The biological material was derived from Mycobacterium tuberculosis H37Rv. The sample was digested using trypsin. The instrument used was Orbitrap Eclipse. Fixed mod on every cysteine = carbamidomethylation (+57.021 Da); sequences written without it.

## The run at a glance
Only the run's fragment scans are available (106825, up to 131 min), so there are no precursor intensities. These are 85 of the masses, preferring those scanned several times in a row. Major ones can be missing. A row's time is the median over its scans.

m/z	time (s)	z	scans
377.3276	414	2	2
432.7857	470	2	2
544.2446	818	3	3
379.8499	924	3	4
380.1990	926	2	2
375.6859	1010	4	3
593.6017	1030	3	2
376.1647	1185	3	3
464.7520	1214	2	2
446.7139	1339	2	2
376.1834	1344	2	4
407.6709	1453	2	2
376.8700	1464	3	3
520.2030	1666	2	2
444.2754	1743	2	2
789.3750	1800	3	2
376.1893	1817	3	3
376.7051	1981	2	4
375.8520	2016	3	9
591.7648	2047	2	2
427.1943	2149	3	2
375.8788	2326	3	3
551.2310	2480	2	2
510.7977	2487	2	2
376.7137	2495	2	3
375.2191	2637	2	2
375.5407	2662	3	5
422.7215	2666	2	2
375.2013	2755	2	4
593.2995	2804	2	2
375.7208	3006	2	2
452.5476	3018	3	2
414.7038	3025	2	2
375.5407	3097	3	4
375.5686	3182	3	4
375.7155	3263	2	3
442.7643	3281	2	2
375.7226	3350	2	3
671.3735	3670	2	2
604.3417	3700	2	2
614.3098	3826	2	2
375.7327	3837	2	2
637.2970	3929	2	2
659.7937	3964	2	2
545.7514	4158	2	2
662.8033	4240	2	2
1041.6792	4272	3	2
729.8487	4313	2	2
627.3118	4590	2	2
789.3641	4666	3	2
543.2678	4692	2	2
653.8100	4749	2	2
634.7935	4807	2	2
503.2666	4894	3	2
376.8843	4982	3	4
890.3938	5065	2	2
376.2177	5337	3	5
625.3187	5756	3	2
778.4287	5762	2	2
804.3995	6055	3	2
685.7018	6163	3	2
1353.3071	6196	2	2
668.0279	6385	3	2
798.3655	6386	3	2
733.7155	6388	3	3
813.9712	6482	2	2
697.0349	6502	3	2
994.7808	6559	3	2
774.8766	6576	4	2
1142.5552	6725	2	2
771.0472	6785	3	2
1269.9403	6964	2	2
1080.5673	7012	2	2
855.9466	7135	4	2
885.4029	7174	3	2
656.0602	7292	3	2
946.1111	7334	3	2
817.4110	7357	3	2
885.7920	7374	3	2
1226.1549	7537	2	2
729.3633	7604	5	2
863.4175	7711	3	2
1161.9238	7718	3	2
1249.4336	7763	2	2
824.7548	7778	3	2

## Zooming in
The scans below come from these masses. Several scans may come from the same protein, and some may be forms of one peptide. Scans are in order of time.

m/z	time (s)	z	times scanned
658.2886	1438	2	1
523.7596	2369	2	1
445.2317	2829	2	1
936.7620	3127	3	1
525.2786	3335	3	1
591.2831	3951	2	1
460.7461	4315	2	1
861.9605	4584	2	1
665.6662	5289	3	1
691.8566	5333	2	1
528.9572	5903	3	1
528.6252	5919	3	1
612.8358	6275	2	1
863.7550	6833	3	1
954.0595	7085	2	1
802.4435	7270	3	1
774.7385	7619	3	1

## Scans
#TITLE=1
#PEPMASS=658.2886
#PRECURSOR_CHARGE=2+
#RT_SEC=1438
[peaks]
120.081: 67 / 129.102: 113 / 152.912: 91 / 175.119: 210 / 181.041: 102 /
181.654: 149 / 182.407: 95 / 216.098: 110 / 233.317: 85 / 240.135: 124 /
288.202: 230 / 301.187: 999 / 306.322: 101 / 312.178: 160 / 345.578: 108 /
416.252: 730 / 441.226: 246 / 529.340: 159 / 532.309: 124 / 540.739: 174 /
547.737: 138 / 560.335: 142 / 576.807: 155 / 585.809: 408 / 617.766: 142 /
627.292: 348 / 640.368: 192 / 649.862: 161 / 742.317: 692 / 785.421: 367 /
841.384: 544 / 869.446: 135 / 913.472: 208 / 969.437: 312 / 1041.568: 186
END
Peak assignments: 175.119 (y1 +R) | 312.178 (y2 +H) | 441.226 (y3 +E) | 627.292 (y5 +AD) | 742.317 (y6 +D) | 841.384 (y7 +V) | 969.437 (y8 +Q) | 540.739 (y9-NH3²⁺)
Proposed peptide: MSQQVDADEHR 99%
Protein: ESX-1 secretion-associated protein EspD (espD, P9WJD5)
Likely co-fragmented peptide: LRSELADQKEK, 2+, precursor 658.86. Ions: 532.309 (y4) | 785.421 (b7) | 913.472 (b8) | 1041.568 (b9)

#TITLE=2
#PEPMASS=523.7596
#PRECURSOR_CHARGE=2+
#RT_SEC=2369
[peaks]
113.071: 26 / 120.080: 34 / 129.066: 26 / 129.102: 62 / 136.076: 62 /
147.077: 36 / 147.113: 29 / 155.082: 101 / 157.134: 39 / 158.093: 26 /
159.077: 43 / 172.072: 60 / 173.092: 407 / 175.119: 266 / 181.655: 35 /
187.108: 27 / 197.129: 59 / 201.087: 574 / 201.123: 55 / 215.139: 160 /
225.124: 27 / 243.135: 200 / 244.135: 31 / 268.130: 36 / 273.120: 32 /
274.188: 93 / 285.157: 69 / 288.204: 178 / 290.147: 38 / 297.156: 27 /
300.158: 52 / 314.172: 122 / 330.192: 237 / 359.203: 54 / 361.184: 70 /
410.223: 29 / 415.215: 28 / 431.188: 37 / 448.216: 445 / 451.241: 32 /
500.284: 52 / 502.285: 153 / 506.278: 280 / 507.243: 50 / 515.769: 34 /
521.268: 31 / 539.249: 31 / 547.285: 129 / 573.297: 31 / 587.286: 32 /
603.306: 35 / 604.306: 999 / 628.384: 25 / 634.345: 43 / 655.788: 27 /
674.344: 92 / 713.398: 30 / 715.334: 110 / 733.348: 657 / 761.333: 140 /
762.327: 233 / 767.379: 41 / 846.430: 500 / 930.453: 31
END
Peak assignments: 175.119 (y1 +R) | 290.147 (y2 +D) | 361.184 (y3 +A) | 448.216 (y4 +S) | 547.285 (y5 +V) | 604.306 (y6 +G) | 733.348 (y7 +E) | 846.430 (y8 +L) | 201.087 (b2 +AE) | 314.172 (b3 +L) | 158.093 (y1-NH3) | 273.120 (y2-NH3) | 431.188 (y4-NH3) | 715.334 (y7-H2O) | 173.092 (a2) | 159.077 (internal-SA) | 187.108 (internal-VS) | 215.139 (internal-EL-CO) | 225.124 (internal-EL-H2O) | 243.135 (internal-EL) | 300.158 (internal-LEG) | 244.135 (internal-EL+i)
Proposed peptide: AELEGVSADR 99%
Protein: Exopolyphosphatase 1 (ppx1, P9WHV5)

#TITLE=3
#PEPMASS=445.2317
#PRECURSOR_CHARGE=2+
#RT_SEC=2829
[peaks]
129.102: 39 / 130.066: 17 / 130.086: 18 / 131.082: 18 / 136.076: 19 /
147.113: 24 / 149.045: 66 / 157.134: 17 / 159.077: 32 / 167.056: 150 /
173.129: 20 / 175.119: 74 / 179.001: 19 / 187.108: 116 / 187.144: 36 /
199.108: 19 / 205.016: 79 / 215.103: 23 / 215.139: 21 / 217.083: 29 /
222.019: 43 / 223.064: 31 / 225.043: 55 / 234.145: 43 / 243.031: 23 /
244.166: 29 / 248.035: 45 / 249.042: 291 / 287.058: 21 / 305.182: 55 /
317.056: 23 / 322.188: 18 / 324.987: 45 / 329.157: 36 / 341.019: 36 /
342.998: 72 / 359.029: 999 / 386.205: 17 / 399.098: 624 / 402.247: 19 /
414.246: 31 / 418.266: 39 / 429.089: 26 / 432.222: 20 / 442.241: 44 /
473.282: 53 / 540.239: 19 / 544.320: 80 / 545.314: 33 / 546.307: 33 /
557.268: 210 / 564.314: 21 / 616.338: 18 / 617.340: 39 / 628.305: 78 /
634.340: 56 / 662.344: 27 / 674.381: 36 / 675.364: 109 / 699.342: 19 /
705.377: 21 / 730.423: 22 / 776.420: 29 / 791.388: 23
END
Peak assignments: 175.119 (y1 +R) | 402.247 (y4 +AGV) | 473.282 (y5 +A) | 544.320 (y6 +A) | 675.364 (y7 +M) | 215.103 (b2 +DV) | 187.108 (a2)
Proposed peptide: DVMAAAGVR 90%
Protein: Phosphoribosylamine--glycine ligase (purD, P9WHM9)
Likely co-fragmented peptide: RDGIDAASEIASK, 3+, precursor 444.90. Ions: 147.113 (y1) | 234.145 (y2) | 305.182 (y3) | 329.157 (b3) | 418.266 (y4) | 442.241 (b4) | 557.268 (b5) | 628.305 (b6) | 634.340 (y6) | 699.342 (b7) | 705.377 (y7) | 776.420 (y8)

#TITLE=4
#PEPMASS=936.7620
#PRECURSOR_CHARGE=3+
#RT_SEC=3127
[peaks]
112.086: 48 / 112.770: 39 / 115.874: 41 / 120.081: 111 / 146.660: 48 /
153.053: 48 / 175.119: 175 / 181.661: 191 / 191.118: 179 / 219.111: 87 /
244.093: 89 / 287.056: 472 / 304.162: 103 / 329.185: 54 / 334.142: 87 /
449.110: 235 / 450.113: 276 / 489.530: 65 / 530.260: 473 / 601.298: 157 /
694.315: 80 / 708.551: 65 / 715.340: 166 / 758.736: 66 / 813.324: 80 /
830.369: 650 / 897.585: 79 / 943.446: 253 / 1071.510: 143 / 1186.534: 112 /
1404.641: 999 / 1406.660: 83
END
Peak assignments: none made
Proposed peptide: not identified

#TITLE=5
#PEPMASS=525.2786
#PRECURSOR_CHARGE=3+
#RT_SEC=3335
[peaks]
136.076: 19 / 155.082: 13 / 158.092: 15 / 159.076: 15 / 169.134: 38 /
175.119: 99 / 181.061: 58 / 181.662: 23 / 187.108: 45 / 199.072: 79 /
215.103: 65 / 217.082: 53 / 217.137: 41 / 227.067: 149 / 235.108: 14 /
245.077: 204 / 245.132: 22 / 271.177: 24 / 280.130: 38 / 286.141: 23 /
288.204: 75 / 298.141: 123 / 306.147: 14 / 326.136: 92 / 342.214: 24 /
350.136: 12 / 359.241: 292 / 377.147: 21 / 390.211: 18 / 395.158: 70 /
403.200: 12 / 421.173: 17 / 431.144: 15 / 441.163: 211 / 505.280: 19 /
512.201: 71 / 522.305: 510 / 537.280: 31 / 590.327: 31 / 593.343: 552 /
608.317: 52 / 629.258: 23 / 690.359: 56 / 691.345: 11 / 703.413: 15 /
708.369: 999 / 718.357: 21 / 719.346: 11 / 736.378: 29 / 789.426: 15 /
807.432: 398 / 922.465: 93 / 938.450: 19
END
Peak assignments: none made
Proposed peptide: unassigned
A peptide near this m/z would explain some peaks: EDVDAYALR, 2+, precursor 526.26. Ions: 175.119 (y1) | 245.077 (b2) | 288.204 (y2) | 359.241 (y3) | 522.305 (y4) | 593.343 (y5) | 708.369 (y6) | 807.432 (y7) | 922.465 (y8)

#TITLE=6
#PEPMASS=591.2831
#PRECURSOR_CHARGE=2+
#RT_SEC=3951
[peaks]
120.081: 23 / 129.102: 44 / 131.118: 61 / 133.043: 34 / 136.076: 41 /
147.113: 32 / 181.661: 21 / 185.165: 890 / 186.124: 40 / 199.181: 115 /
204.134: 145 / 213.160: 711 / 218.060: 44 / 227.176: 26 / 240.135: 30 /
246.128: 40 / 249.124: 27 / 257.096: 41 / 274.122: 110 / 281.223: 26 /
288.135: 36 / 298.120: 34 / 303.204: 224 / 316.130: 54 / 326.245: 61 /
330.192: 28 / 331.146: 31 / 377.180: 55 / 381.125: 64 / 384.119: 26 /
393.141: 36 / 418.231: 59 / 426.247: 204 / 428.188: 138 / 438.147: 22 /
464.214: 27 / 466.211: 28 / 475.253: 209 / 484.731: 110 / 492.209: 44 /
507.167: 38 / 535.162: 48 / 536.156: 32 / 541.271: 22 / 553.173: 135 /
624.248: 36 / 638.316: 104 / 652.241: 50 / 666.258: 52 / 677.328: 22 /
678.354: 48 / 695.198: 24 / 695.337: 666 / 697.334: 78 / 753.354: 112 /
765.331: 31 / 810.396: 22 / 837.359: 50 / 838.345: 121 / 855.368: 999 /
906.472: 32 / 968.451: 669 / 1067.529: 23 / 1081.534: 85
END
Peak assignments: 426.247 (y4) | 541.271 (y5 +D) | 753.354 (y7 +PD) | 377.180 (y7²⁺) | 316.130 (b2 +EW) | 298.120 (b2-H2O) | 288.135 (a2)
Proposed peptide: EWLPDDPPGR 90%
Protein: Exopolyphosphatase 1 (ppx1, P9WHV5)
Likely co-fragmented peptide: VLICGYGDVGK, 2+, precursor 590.81. Ions: 147.113 (y1) | 204.134 (y2) | 213.160 (b2) | 303.204 (y3) | 326.245 (b3) | 418.231 (y4) | 475.253 (y5) | 638.316 (y6) | 695.337 (y7) | 855.368 (y8) | 968.451 (y9) | 1081.534 (y10)

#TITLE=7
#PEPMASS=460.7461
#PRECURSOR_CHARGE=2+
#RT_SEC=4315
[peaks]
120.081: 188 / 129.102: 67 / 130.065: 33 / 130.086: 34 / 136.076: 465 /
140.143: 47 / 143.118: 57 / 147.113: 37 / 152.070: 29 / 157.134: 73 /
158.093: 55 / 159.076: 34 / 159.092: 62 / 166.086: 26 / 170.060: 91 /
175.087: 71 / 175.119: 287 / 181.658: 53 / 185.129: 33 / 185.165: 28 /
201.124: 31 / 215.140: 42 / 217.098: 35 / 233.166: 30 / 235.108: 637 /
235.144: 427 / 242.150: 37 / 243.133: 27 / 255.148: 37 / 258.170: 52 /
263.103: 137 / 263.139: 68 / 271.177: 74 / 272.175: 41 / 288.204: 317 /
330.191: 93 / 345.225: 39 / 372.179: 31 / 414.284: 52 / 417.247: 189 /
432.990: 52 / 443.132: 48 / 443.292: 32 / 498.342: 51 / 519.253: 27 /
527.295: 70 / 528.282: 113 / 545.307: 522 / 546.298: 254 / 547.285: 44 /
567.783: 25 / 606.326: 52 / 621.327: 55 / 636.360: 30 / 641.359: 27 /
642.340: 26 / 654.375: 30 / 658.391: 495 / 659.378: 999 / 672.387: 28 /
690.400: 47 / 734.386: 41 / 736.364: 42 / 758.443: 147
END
Peak assignments: 175.119 (y1 +R) | 288.204 (y2 +I) | 417.247 (y3 +E) | 545.307 (y4 +Q) | 658.391 (y5 +I) | 263.103 (b2 +DF) | 158.093 (y1-NH3) | 271.177 (y2-NH3) | 527.295 (y4-H2O) | 528.282 (y4-NH3) | 641.359 (y5-NH3) | 235.108 (a2) | 215.140 (internal-EI-CO) | 242.150 (internal-IQ) | 243.133 (internal-EI) | 120.081 (immonium F)
Proposed peptide: DFIQEIR 85%

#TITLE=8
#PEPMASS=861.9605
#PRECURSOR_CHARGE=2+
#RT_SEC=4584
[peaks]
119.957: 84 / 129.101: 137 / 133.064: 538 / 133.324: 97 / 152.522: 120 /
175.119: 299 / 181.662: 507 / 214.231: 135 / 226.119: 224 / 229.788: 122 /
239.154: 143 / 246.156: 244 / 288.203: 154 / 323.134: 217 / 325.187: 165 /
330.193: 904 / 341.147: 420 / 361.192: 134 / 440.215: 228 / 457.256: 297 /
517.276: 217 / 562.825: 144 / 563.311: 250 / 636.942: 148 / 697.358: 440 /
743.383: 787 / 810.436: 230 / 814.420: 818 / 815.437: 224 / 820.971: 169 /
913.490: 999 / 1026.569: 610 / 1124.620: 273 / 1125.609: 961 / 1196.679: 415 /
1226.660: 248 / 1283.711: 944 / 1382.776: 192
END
Peak assignments: 175.119 (y1 +R) | 246.156 (y2 +A) | 743.383 (y8) | 814.420 (y9 +A) | 913.490 (y10 +V) | 1026.569 (y11 +I) | 1196.679 (y13 +GL) | 1283.711 (y14 +S) | 1382.776 (y15 +V) | 341.147 (b3 +DPQ) | 440.215 (b4 +V) | 697.358 (b7 +SGL) | 810.436 (b8 +I) | 457.256 (y5-H2O) | 323.134 (b3-H2O) | 226.119 (internal-PQ) | 325.187 (internal-PQV)
Proposed peptide: DPQVSGLIVAPGNAGTAR 99%
Protein: Phosphoribosylamine--glycine ligase (purD, P9WHM9)

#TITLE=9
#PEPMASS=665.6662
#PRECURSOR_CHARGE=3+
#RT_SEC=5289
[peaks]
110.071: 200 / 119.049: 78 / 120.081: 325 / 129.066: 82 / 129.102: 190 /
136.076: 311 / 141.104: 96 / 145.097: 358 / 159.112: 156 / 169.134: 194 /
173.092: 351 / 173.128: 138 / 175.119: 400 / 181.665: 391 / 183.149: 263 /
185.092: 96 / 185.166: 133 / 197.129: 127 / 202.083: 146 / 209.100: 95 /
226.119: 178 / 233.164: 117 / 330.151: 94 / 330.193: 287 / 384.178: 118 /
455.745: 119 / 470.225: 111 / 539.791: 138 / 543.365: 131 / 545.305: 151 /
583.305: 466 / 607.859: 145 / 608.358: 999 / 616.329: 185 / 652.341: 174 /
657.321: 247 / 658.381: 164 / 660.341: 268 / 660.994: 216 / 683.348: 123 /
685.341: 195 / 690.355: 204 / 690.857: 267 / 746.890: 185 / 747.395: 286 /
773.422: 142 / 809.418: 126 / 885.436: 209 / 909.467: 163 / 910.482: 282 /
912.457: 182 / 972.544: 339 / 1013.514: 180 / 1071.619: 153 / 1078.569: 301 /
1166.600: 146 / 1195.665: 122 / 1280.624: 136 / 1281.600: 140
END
Peak assignments: 175.119 (y1 +R) | 545.305 (y5) | 660.341 (y6 +D) | 773.422 (y7 +L) | 910.482 (y8 +H) | 455.745 (y8²⁺) | 1078.569 (y10 +PA) | 539.791 (y10²⁺) | 583.305 (y11²⁺ +S) | 1280.624 (y12 +D) | 690.355 (y13²⁺ +V) | 746.890 (y14²⁺ +I) | 173.092 (b2 +TA) | 145.097 (a2) | 110.071 (immonium H) | 690.857 (y13²⁺+i) | 747.395 (y14²⁺+i)
Proposed peptide: TANSEIVDSPAHLDAALDR 99%
Protein: Phosphoribosylamine--glycine ligase (purD, P9WHM9)

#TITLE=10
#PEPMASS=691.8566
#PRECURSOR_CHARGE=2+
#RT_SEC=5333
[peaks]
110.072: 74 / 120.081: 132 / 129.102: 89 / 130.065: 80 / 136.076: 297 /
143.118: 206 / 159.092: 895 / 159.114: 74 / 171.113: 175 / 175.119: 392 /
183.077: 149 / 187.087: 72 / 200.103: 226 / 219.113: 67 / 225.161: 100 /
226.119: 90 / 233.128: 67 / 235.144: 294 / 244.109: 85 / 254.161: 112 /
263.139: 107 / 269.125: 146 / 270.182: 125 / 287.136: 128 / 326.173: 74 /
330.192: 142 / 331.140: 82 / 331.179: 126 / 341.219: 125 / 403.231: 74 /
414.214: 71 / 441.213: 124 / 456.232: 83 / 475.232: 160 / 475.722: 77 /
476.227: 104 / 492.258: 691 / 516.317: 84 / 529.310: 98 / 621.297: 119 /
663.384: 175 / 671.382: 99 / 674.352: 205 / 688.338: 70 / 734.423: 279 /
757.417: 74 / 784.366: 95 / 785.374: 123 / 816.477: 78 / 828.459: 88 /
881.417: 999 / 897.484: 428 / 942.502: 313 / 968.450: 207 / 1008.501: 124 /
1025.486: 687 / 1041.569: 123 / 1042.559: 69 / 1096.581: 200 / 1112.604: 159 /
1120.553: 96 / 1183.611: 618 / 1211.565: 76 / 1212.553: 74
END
Peak assignments: 175.119 (y1 +R) | 403.231 (y3 +LD) | 516.317 (y4 +I) | 663.384 (y5 +F) | 734.423 (y6 +A) | 897.484 (y7 +Y) | 1096.581 (y9 +AQ) | 1183.611 (y10 +S) | 200.103 (b2 +AQ) | 287.136 (b3 +S) | 183.077 (b2-NH3) | 269.125 (b3-H2O) | 120.081 (immonium F) | 136.076 (immonium Y)
Proposed peptide: AQSAQYAFILDR 99%
Protein: ESX-1 secretion-associated protein EspD (espD, P9WJD5)
Likely co-fragmented peptide: VAVAVNALDSIGPR, 2+, precursor 691.39. Ions: 171.113 (b2) | 270.182 (b3) | 341.219 (b4) | 529.310 (y5) | 757.417 (y7) | 828.459 (y8) | 942.502 (y9) | 1041.569 (y10) | 1112.604 (y11)

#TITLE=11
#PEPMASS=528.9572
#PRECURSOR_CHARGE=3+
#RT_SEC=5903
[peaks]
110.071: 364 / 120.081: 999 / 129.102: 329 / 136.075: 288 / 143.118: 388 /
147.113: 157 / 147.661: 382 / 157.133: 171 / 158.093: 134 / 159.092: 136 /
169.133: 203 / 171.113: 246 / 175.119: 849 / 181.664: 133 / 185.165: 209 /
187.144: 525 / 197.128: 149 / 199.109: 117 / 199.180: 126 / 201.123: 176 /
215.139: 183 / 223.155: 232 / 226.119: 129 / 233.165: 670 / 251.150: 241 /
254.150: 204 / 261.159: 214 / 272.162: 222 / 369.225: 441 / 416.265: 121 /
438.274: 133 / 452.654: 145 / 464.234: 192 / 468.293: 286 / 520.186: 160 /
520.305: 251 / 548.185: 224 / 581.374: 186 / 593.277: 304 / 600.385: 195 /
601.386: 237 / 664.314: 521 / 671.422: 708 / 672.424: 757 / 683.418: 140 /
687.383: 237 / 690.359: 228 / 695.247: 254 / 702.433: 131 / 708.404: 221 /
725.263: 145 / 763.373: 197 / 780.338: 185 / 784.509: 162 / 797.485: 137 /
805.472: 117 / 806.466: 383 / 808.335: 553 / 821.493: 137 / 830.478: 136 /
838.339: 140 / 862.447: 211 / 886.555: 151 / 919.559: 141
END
Peak assignments: 175.119 (y1 +R) | 464.234 (y4 +ASM) | 593.277 (y5 +E) | 664.314 (y6 +A) | 763.373 (y7 +V) | 708.404 (b8) | 821.493 (b9 +L) | 158.093 (y1-NH3)
Proposed peptide: APQIVAGALVAEASMR with an M+1 precursor 80%
Protein: Exopolyphosphatase 1 (ppx1, P9WHV5), if the peptide is right

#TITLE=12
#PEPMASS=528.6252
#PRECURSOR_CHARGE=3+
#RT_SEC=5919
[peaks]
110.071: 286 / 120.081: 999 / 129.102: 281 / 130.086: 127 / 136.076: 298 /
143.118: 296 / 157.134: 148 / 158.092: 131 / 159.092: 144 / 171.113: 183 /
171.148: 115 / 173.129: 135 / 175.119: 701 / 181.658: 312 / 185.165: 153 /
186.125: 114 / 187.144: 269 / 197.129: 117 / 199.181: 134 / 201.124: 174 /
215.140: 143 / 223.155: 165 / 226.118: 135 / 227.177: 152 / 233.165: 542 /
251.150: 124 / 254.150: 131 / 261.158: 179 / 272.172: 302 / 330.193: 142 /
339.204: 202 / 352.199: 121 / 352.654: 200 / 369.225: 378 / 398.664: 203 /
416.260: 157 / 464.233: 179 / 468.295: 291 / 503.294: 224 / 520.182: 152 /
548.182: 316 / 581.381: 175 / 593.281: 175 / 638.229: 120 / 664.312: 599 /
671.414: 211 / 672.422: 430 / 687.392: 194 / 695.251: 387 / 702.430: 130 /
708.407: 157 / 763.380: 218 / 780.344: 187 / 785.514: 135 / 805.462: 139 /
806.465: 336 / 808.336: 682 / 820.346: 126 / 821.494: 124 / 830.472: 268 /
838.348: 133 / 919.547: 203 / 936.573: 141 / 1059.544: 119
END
Peak assignments: 175.119 (y1 +R) | 464.233 (y4 +ASM) | 593.281 (y5 +E) | 664.312 (y6 +A) | 763.380 (y7 +V) | 708.407 (b8) | 821.494 (b9 +L) | 158.092 (y1-NH3)
Proposed peptide: APQIVAGALVAEASMR 90%
Protein: Exopolyphosphatase 1 (ppx1, P9WHV5)

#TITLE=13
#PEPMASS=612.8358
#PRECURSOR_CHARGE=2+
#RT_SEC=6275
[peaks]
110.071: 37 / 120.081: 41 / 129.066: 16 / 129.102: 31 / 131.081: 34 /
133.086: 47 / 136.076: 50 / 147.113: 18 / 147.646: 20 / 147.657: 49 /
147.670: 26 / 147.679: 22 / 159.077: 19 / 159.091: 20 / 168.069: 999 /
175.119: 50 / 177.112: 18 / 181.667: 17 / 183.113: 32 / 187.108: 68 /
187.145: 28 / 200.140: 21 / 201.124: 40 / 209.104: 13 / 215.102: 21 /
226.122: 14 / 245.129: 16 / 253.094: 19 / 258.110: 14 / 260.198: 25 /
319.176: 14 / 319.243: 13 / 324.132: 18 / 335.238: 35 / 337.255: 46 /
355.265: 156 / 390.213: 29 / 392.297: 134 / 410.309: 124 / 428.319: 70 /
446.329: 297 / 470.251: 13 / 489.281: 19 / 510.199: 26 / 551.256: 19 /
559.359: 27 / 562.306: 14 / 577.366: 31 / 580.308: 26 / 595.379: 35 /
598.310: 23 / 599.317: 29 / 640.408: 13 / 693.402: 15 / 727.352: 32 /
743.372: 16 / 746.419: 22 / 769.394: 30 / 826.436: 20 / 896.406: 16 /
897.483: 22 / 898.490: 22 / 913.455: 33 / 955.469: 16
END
Peak assignments: 147.113 (y1 +K) | 580.308 (y5) | 897.483 (y8 +GFL) | 215.102 (b2 +DV) | 129.102 (y1-H2O) | 200.140 (y2-H2O) | 201.124 (y2-NH3) | 187.108 (a2) | 120.081 (immonium F) | 136.076 (immonium Y) | 898.490 (y8+i)
Proposed peptide: DVLGFLYAQAK 90%
Protein: Phosphoserine phosphatase SerB1 (serB1, P9WGJ3)

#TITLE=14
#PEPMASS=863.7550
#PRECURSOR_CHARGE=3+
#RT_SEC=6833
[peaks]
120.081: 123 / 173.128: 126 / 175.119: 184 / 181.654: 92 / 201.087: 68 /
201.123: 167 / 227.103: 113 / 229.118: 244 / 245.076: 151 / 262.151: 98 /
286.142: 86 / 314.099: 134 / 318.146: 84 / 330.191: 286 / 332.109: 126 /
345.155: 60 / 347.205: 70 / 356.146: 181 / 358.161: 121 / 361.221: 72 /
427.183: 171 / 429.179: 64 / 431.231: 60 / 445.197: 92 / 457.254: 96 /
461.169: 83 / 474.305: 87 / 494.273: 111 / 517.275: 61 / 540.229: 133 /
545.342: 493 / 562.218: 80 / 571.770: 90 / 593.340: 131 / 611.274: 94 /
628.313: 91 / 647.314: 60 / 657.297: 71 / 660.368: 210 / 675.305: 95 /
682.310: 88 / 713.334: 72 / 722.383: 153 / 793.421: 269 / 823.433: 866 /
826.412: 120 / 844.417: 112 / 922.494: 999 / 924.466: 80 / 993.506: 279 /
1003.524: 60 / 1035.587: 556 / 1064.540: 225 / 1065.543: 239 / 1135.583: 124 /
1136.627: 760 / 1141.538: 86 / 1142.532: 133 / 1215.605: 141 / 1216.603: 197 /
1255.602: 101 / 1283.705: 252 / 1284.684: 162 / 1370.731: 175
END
Peak assignments: 175.119 (y1 +R) | 347.205 (y3 +AT) | 494.273 (y4 +F) | 593.340 (y5 +V) | 722.383 (y6 +E) | 793.421 (y7 +A) | 993.506 (y9 +AE) | 1064.540 (y10 +A) | 1135.583 (y11 +A) | 201.123 (b2 +TV) | 844.417 (b8) | 713.334 (b7-H2O) | 826.412 (b8-H2O) | 173.128 (a2) | 286.142 (internal-VGE) | 345.155 (internal-TWG) | 356.146 (internal-PEE) | 427.183 (internal-PEEA) | 540.229 (internal-PSPEE) | 120.081 (immonium F) | 1065.543 (y10+i)
Proposed peptide: TVGETWGLPSPEEAAAAEAEVFATR 90%
Protein: ESX-1 secretion-associated protein EspD (espD, P9WJD5)
Likely co-fragmented peptide: IDESFTLVYDALVSR, 2+, precursor 864.45. Ions: 229.118 (b2) | 262.151 (y2) | 358.161 (b3) | 361.221 (y3) | 445.197 (b4) | 474.305 (y4) | 545.342 (y5) | 660.368 (y6) | 823.433 (y7) | 1035.587 (y9) | 1136.627 (y10) | 1283.705 (y11) | 1370.731 (y12)

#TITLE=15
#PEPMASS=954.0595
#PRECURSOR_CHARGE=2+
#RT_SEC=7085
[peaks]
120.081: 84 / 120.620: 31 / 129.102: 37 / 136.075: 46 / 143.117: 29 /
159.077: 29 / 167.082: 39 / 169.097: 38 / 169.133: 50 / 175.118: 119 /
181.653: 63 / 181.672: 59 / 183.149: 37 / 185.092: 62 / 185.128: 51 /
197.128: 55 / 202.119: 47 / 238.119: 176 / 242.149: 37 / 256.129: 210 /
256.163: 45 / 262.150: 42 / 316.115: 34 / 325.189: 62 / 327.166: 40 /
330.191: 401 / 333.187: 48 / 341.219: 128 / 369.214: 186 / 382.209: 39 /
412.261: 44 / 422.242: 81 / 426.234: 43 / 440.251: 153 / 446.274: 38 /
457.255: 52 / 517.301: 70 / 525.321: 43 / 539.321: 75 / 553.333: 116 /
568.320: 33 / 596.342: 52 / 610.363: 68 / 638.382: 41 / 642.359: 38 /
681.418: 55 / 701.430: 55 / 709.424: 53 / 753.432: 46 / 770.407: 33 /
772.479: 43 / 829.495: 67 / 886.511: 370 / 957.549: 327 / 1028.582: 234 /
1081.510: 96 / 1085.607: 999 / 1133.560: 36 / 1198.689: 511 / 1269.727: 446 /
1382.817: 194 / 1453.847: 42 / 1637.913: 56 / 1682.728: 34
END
Peak assignments: 175.118 (y1 +R) | 262.150 (y2 +S) | 333.187 (y3 +A) | 446.274 (y4 +L) | 517.301 (y5 +A) | 701.430 (y7 +LA) | 829.495 (y9 +GA) | 886.511 (y10 +G) | 957.549 (y11 +A) | 1028.582 (y12 +A) | 1085.607 (y13 +G) | 1198.689 (y14 +L) | 1269.727 (y15 +A) | 1382.817 (y16 +L) | 1453.847 (y17 +A) | 1637.913 (y19 +PS) | 638.382 (b7) | 709.424 (b8 +A) | 143.117 (a2) | 159.077 (internal-SA) | 167.082 (internal-PS-H2O) | 169.133 (internal-VP-CO) | 185.092 (internal-PS) | 185.128 (internal-AL) | 197.128 (internal-VP) | 238.119 (internal-PSA-H2O) | 242.149 (internal-ALG) | 256.129 (internal-PSA) | 369.214 (internal-PSAL) | 440.251 (internal-PSALA) | 553.333 (internal-PSALAL)
Proposed peptide: IGVPSALALGAAGGALAALASR 99%
Protein: Phosphoserine phosphatase SerB1 (serB1, P9WGJ3)

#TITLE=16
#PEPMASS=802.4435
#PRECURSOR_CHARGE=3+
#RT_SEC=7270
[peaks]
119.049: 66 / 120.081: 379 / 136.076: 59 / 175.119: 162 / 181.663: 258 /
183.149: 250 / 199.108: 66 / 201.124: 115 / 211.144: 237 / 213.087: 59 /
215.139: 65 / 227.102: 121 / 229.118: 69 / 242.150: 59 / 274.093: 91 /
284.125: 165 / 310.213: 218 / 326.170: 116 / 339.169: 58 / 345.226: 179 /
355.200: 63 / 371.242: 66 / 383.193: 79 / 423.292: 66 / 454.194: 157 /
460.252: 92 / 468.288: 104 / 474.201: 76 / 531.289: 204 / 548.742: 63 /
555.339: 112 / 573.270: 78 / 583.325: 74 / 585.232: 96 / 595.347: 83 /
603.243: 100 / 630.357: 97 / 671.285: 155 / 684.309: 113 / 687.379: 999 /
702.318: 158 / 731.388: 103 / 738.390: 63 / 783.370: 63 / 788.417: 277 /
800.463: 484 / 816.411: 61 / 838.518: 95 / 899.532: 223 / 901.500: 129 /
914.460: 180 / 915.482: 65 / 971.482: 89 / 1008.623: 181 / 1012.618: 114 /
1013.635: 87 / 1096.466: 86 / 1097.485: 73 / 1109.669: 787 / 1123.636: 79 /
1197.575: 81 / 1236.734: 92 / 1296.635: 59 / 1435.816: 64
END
Peak assignments: 175.119 (y1 +R) | 345.226 (y3 +AV) | 460.252 (y4 +D) | 531.289 (y5 +A) | 630.357 (y6 +V) | 687.379 (y7 +G) | 800.463 (y8 +L) | 899.532 (y9 +V) | 1012.618 (y10 +L) | 1109.669 (y11 +P) | 555.339 (y11²⁺) | 229.118 (b2 +EV) | 603.243 (b6) | 702.318 (b7 +V) | 914.460 (b9 +VI) | 971.482 (b10 +G) | 1197.575 (b12 +PE) | 339.169 (b4-H2O) | 454.194 (b5-H2O) | 585.232 (b6-H2O) | 684.309 (b7-H2O) | 783.370 (b8-H2O) | 201.124 (a2) | 183.149 (internal-PL-CO) | 199.108 (internal-PE-CO) | 211.144 (internal-PL) | 227.102 (internal-PE) | 284.125 (internal-GPE) | 310.213 (internal-VPL) | 326.170 (internal-PEV) | 383.193 (internal-GPEV)
Proposed peptide: EVGADMVVIGPEVPLVLGVADAVR 99%
Protein: Phosphoribosylamine--glycine ligase (purD, P9WHM9)

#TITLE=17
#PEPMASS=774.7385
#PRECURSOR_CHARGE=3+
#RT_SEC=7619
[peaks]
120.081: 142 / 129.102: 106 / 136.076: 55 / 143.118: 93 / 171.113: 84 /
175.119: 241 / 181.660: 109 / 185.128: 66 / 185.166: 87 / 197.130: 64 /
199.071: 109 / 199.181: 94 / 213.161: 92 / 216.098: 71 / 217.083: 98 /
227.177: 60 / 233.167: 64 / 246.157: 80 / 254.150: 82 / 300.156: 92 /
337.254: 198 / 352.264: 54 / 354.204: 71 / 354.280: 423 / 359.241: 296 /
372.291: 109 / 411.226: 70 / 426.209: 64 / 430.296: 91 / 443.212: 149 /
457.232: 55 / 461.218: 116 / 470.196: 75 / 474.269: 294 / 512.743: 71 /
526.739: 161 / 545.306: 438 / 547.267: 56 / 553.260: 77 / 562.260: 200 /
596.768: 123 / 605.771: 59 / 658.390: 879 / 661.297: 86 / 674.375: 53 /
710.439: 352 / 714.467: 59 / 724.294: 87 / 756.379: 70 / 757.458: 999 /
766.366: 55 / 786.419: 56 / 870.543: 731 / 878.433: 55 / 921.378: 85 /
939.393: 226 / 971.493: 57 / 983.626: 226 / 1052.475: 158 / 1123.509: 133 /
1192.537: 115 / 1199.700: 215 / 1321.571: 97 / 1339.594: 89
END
Peak assignments: 175.119 (y1 +R) | 246.157 (y2 +A) | 359.241 (y3 +L) | 474.269 (y4 +D) | 545.306 (y5 +A) | 658.390 (y6 +I) | 757.458 (y7 +V) | 870.543 (y8 +L) | 983.626 (y9 +I) | 1199.700 (y11 +SE) | 171.113 (b2 +VA) | 724.294 (b6) | 939.393 (b8 +SQ) | 1052.475 (b9 +L) | 1123.509 (b10 +A) | 1339.594 (b12 +SE) | 921.378 (b8-H2O) | 1192.537 (b11-H2O) | 1321.571 (b12-H2O) | 143.118 (a2) | 185.128 (internal-LA) | 185.166 (internal-LV-CO) | 199.071 (internal-SE-H2O) | 199.181 (internal-IL-CO) | 213.161 (internal-LV) | 216.098 (internal-SQ) | 217.083 (internal-SE) | 227.177 (internal-IL) | 300.156 (internal-IAD)
Proposed peptide: VAW[+3.9949]M[+15.9949]SESQLASEILVIADLAR 85%
Protein: ESX-1 secretion-associated protein EspD (espD, P9WJD5)

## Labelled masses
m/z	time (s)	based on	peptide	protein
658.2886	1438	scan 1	MSQQVDADEHR	espD
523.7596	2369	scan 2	AELEGVSADR	ppx1
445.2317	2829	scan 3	DVMAAAGVR	purD
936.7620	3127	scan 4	unknown	-
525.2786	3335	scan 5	unknown	-
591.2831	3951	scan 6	EWLPDDPPGR	ppx1
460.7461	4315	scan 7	DFIQEIR	-
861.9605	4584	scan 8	DPQVSGLIVAPGNAGTAR	purD
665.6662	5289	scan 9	TANSEIVDSPAHLDAALDR	purD
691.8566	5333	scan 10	AQSAQYAFILDR	espD
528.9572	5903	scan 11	APQIVAGALVAEASMR with an M+1 precursor (uncertain)	ppx1, if the peptide is right
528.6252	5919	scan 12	APQIVAGALVAEASMR	ppx1
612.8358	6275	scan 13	DVLGFLYAQAK	serB1
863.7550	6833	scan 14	TVGETWGLPSPEEAAAAEAEVFATR	espD
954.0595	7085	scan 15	IGVPSALALGAAGGALAALASR	serB1
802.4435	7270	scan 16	EVGADMVVIGPEVPLVLGVADAVR	purD
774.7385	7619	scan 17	VAW[+3.9949]M[+15.9949]SESQLASEILVIADLAR	espD

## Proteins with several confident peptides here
- Scans 1, 10, 14 and 17: 4 peptides of ESX-1 secretion-associated protein EspD (espD, P9WJD5). These scans cover residues 93-113, 116-138 and 145-169 of its 184 residues.
- Scans 2, 6 and 12: 3 peptides of Exopolyphosphatase 1 (ppx1, P9WHV5). These scans cover residues 167-176 and 256-281 of its 344 residues. Scan 11 may belong here too.
- Scans 3, 8, 9 and 16: 4 peptides of Phosphoribosylamine--glycine ligase (purD, P9WHM9). These scans cover residues 22-39, 60-83 and 108-135 of its 422 residues.
- Scans 13 and 15: 2 peptides of Phosphoserine phosphatase SerB1 (serB1, P9WGJ3). These scans cover residues 90-100 and 283-304 of its 308 residues.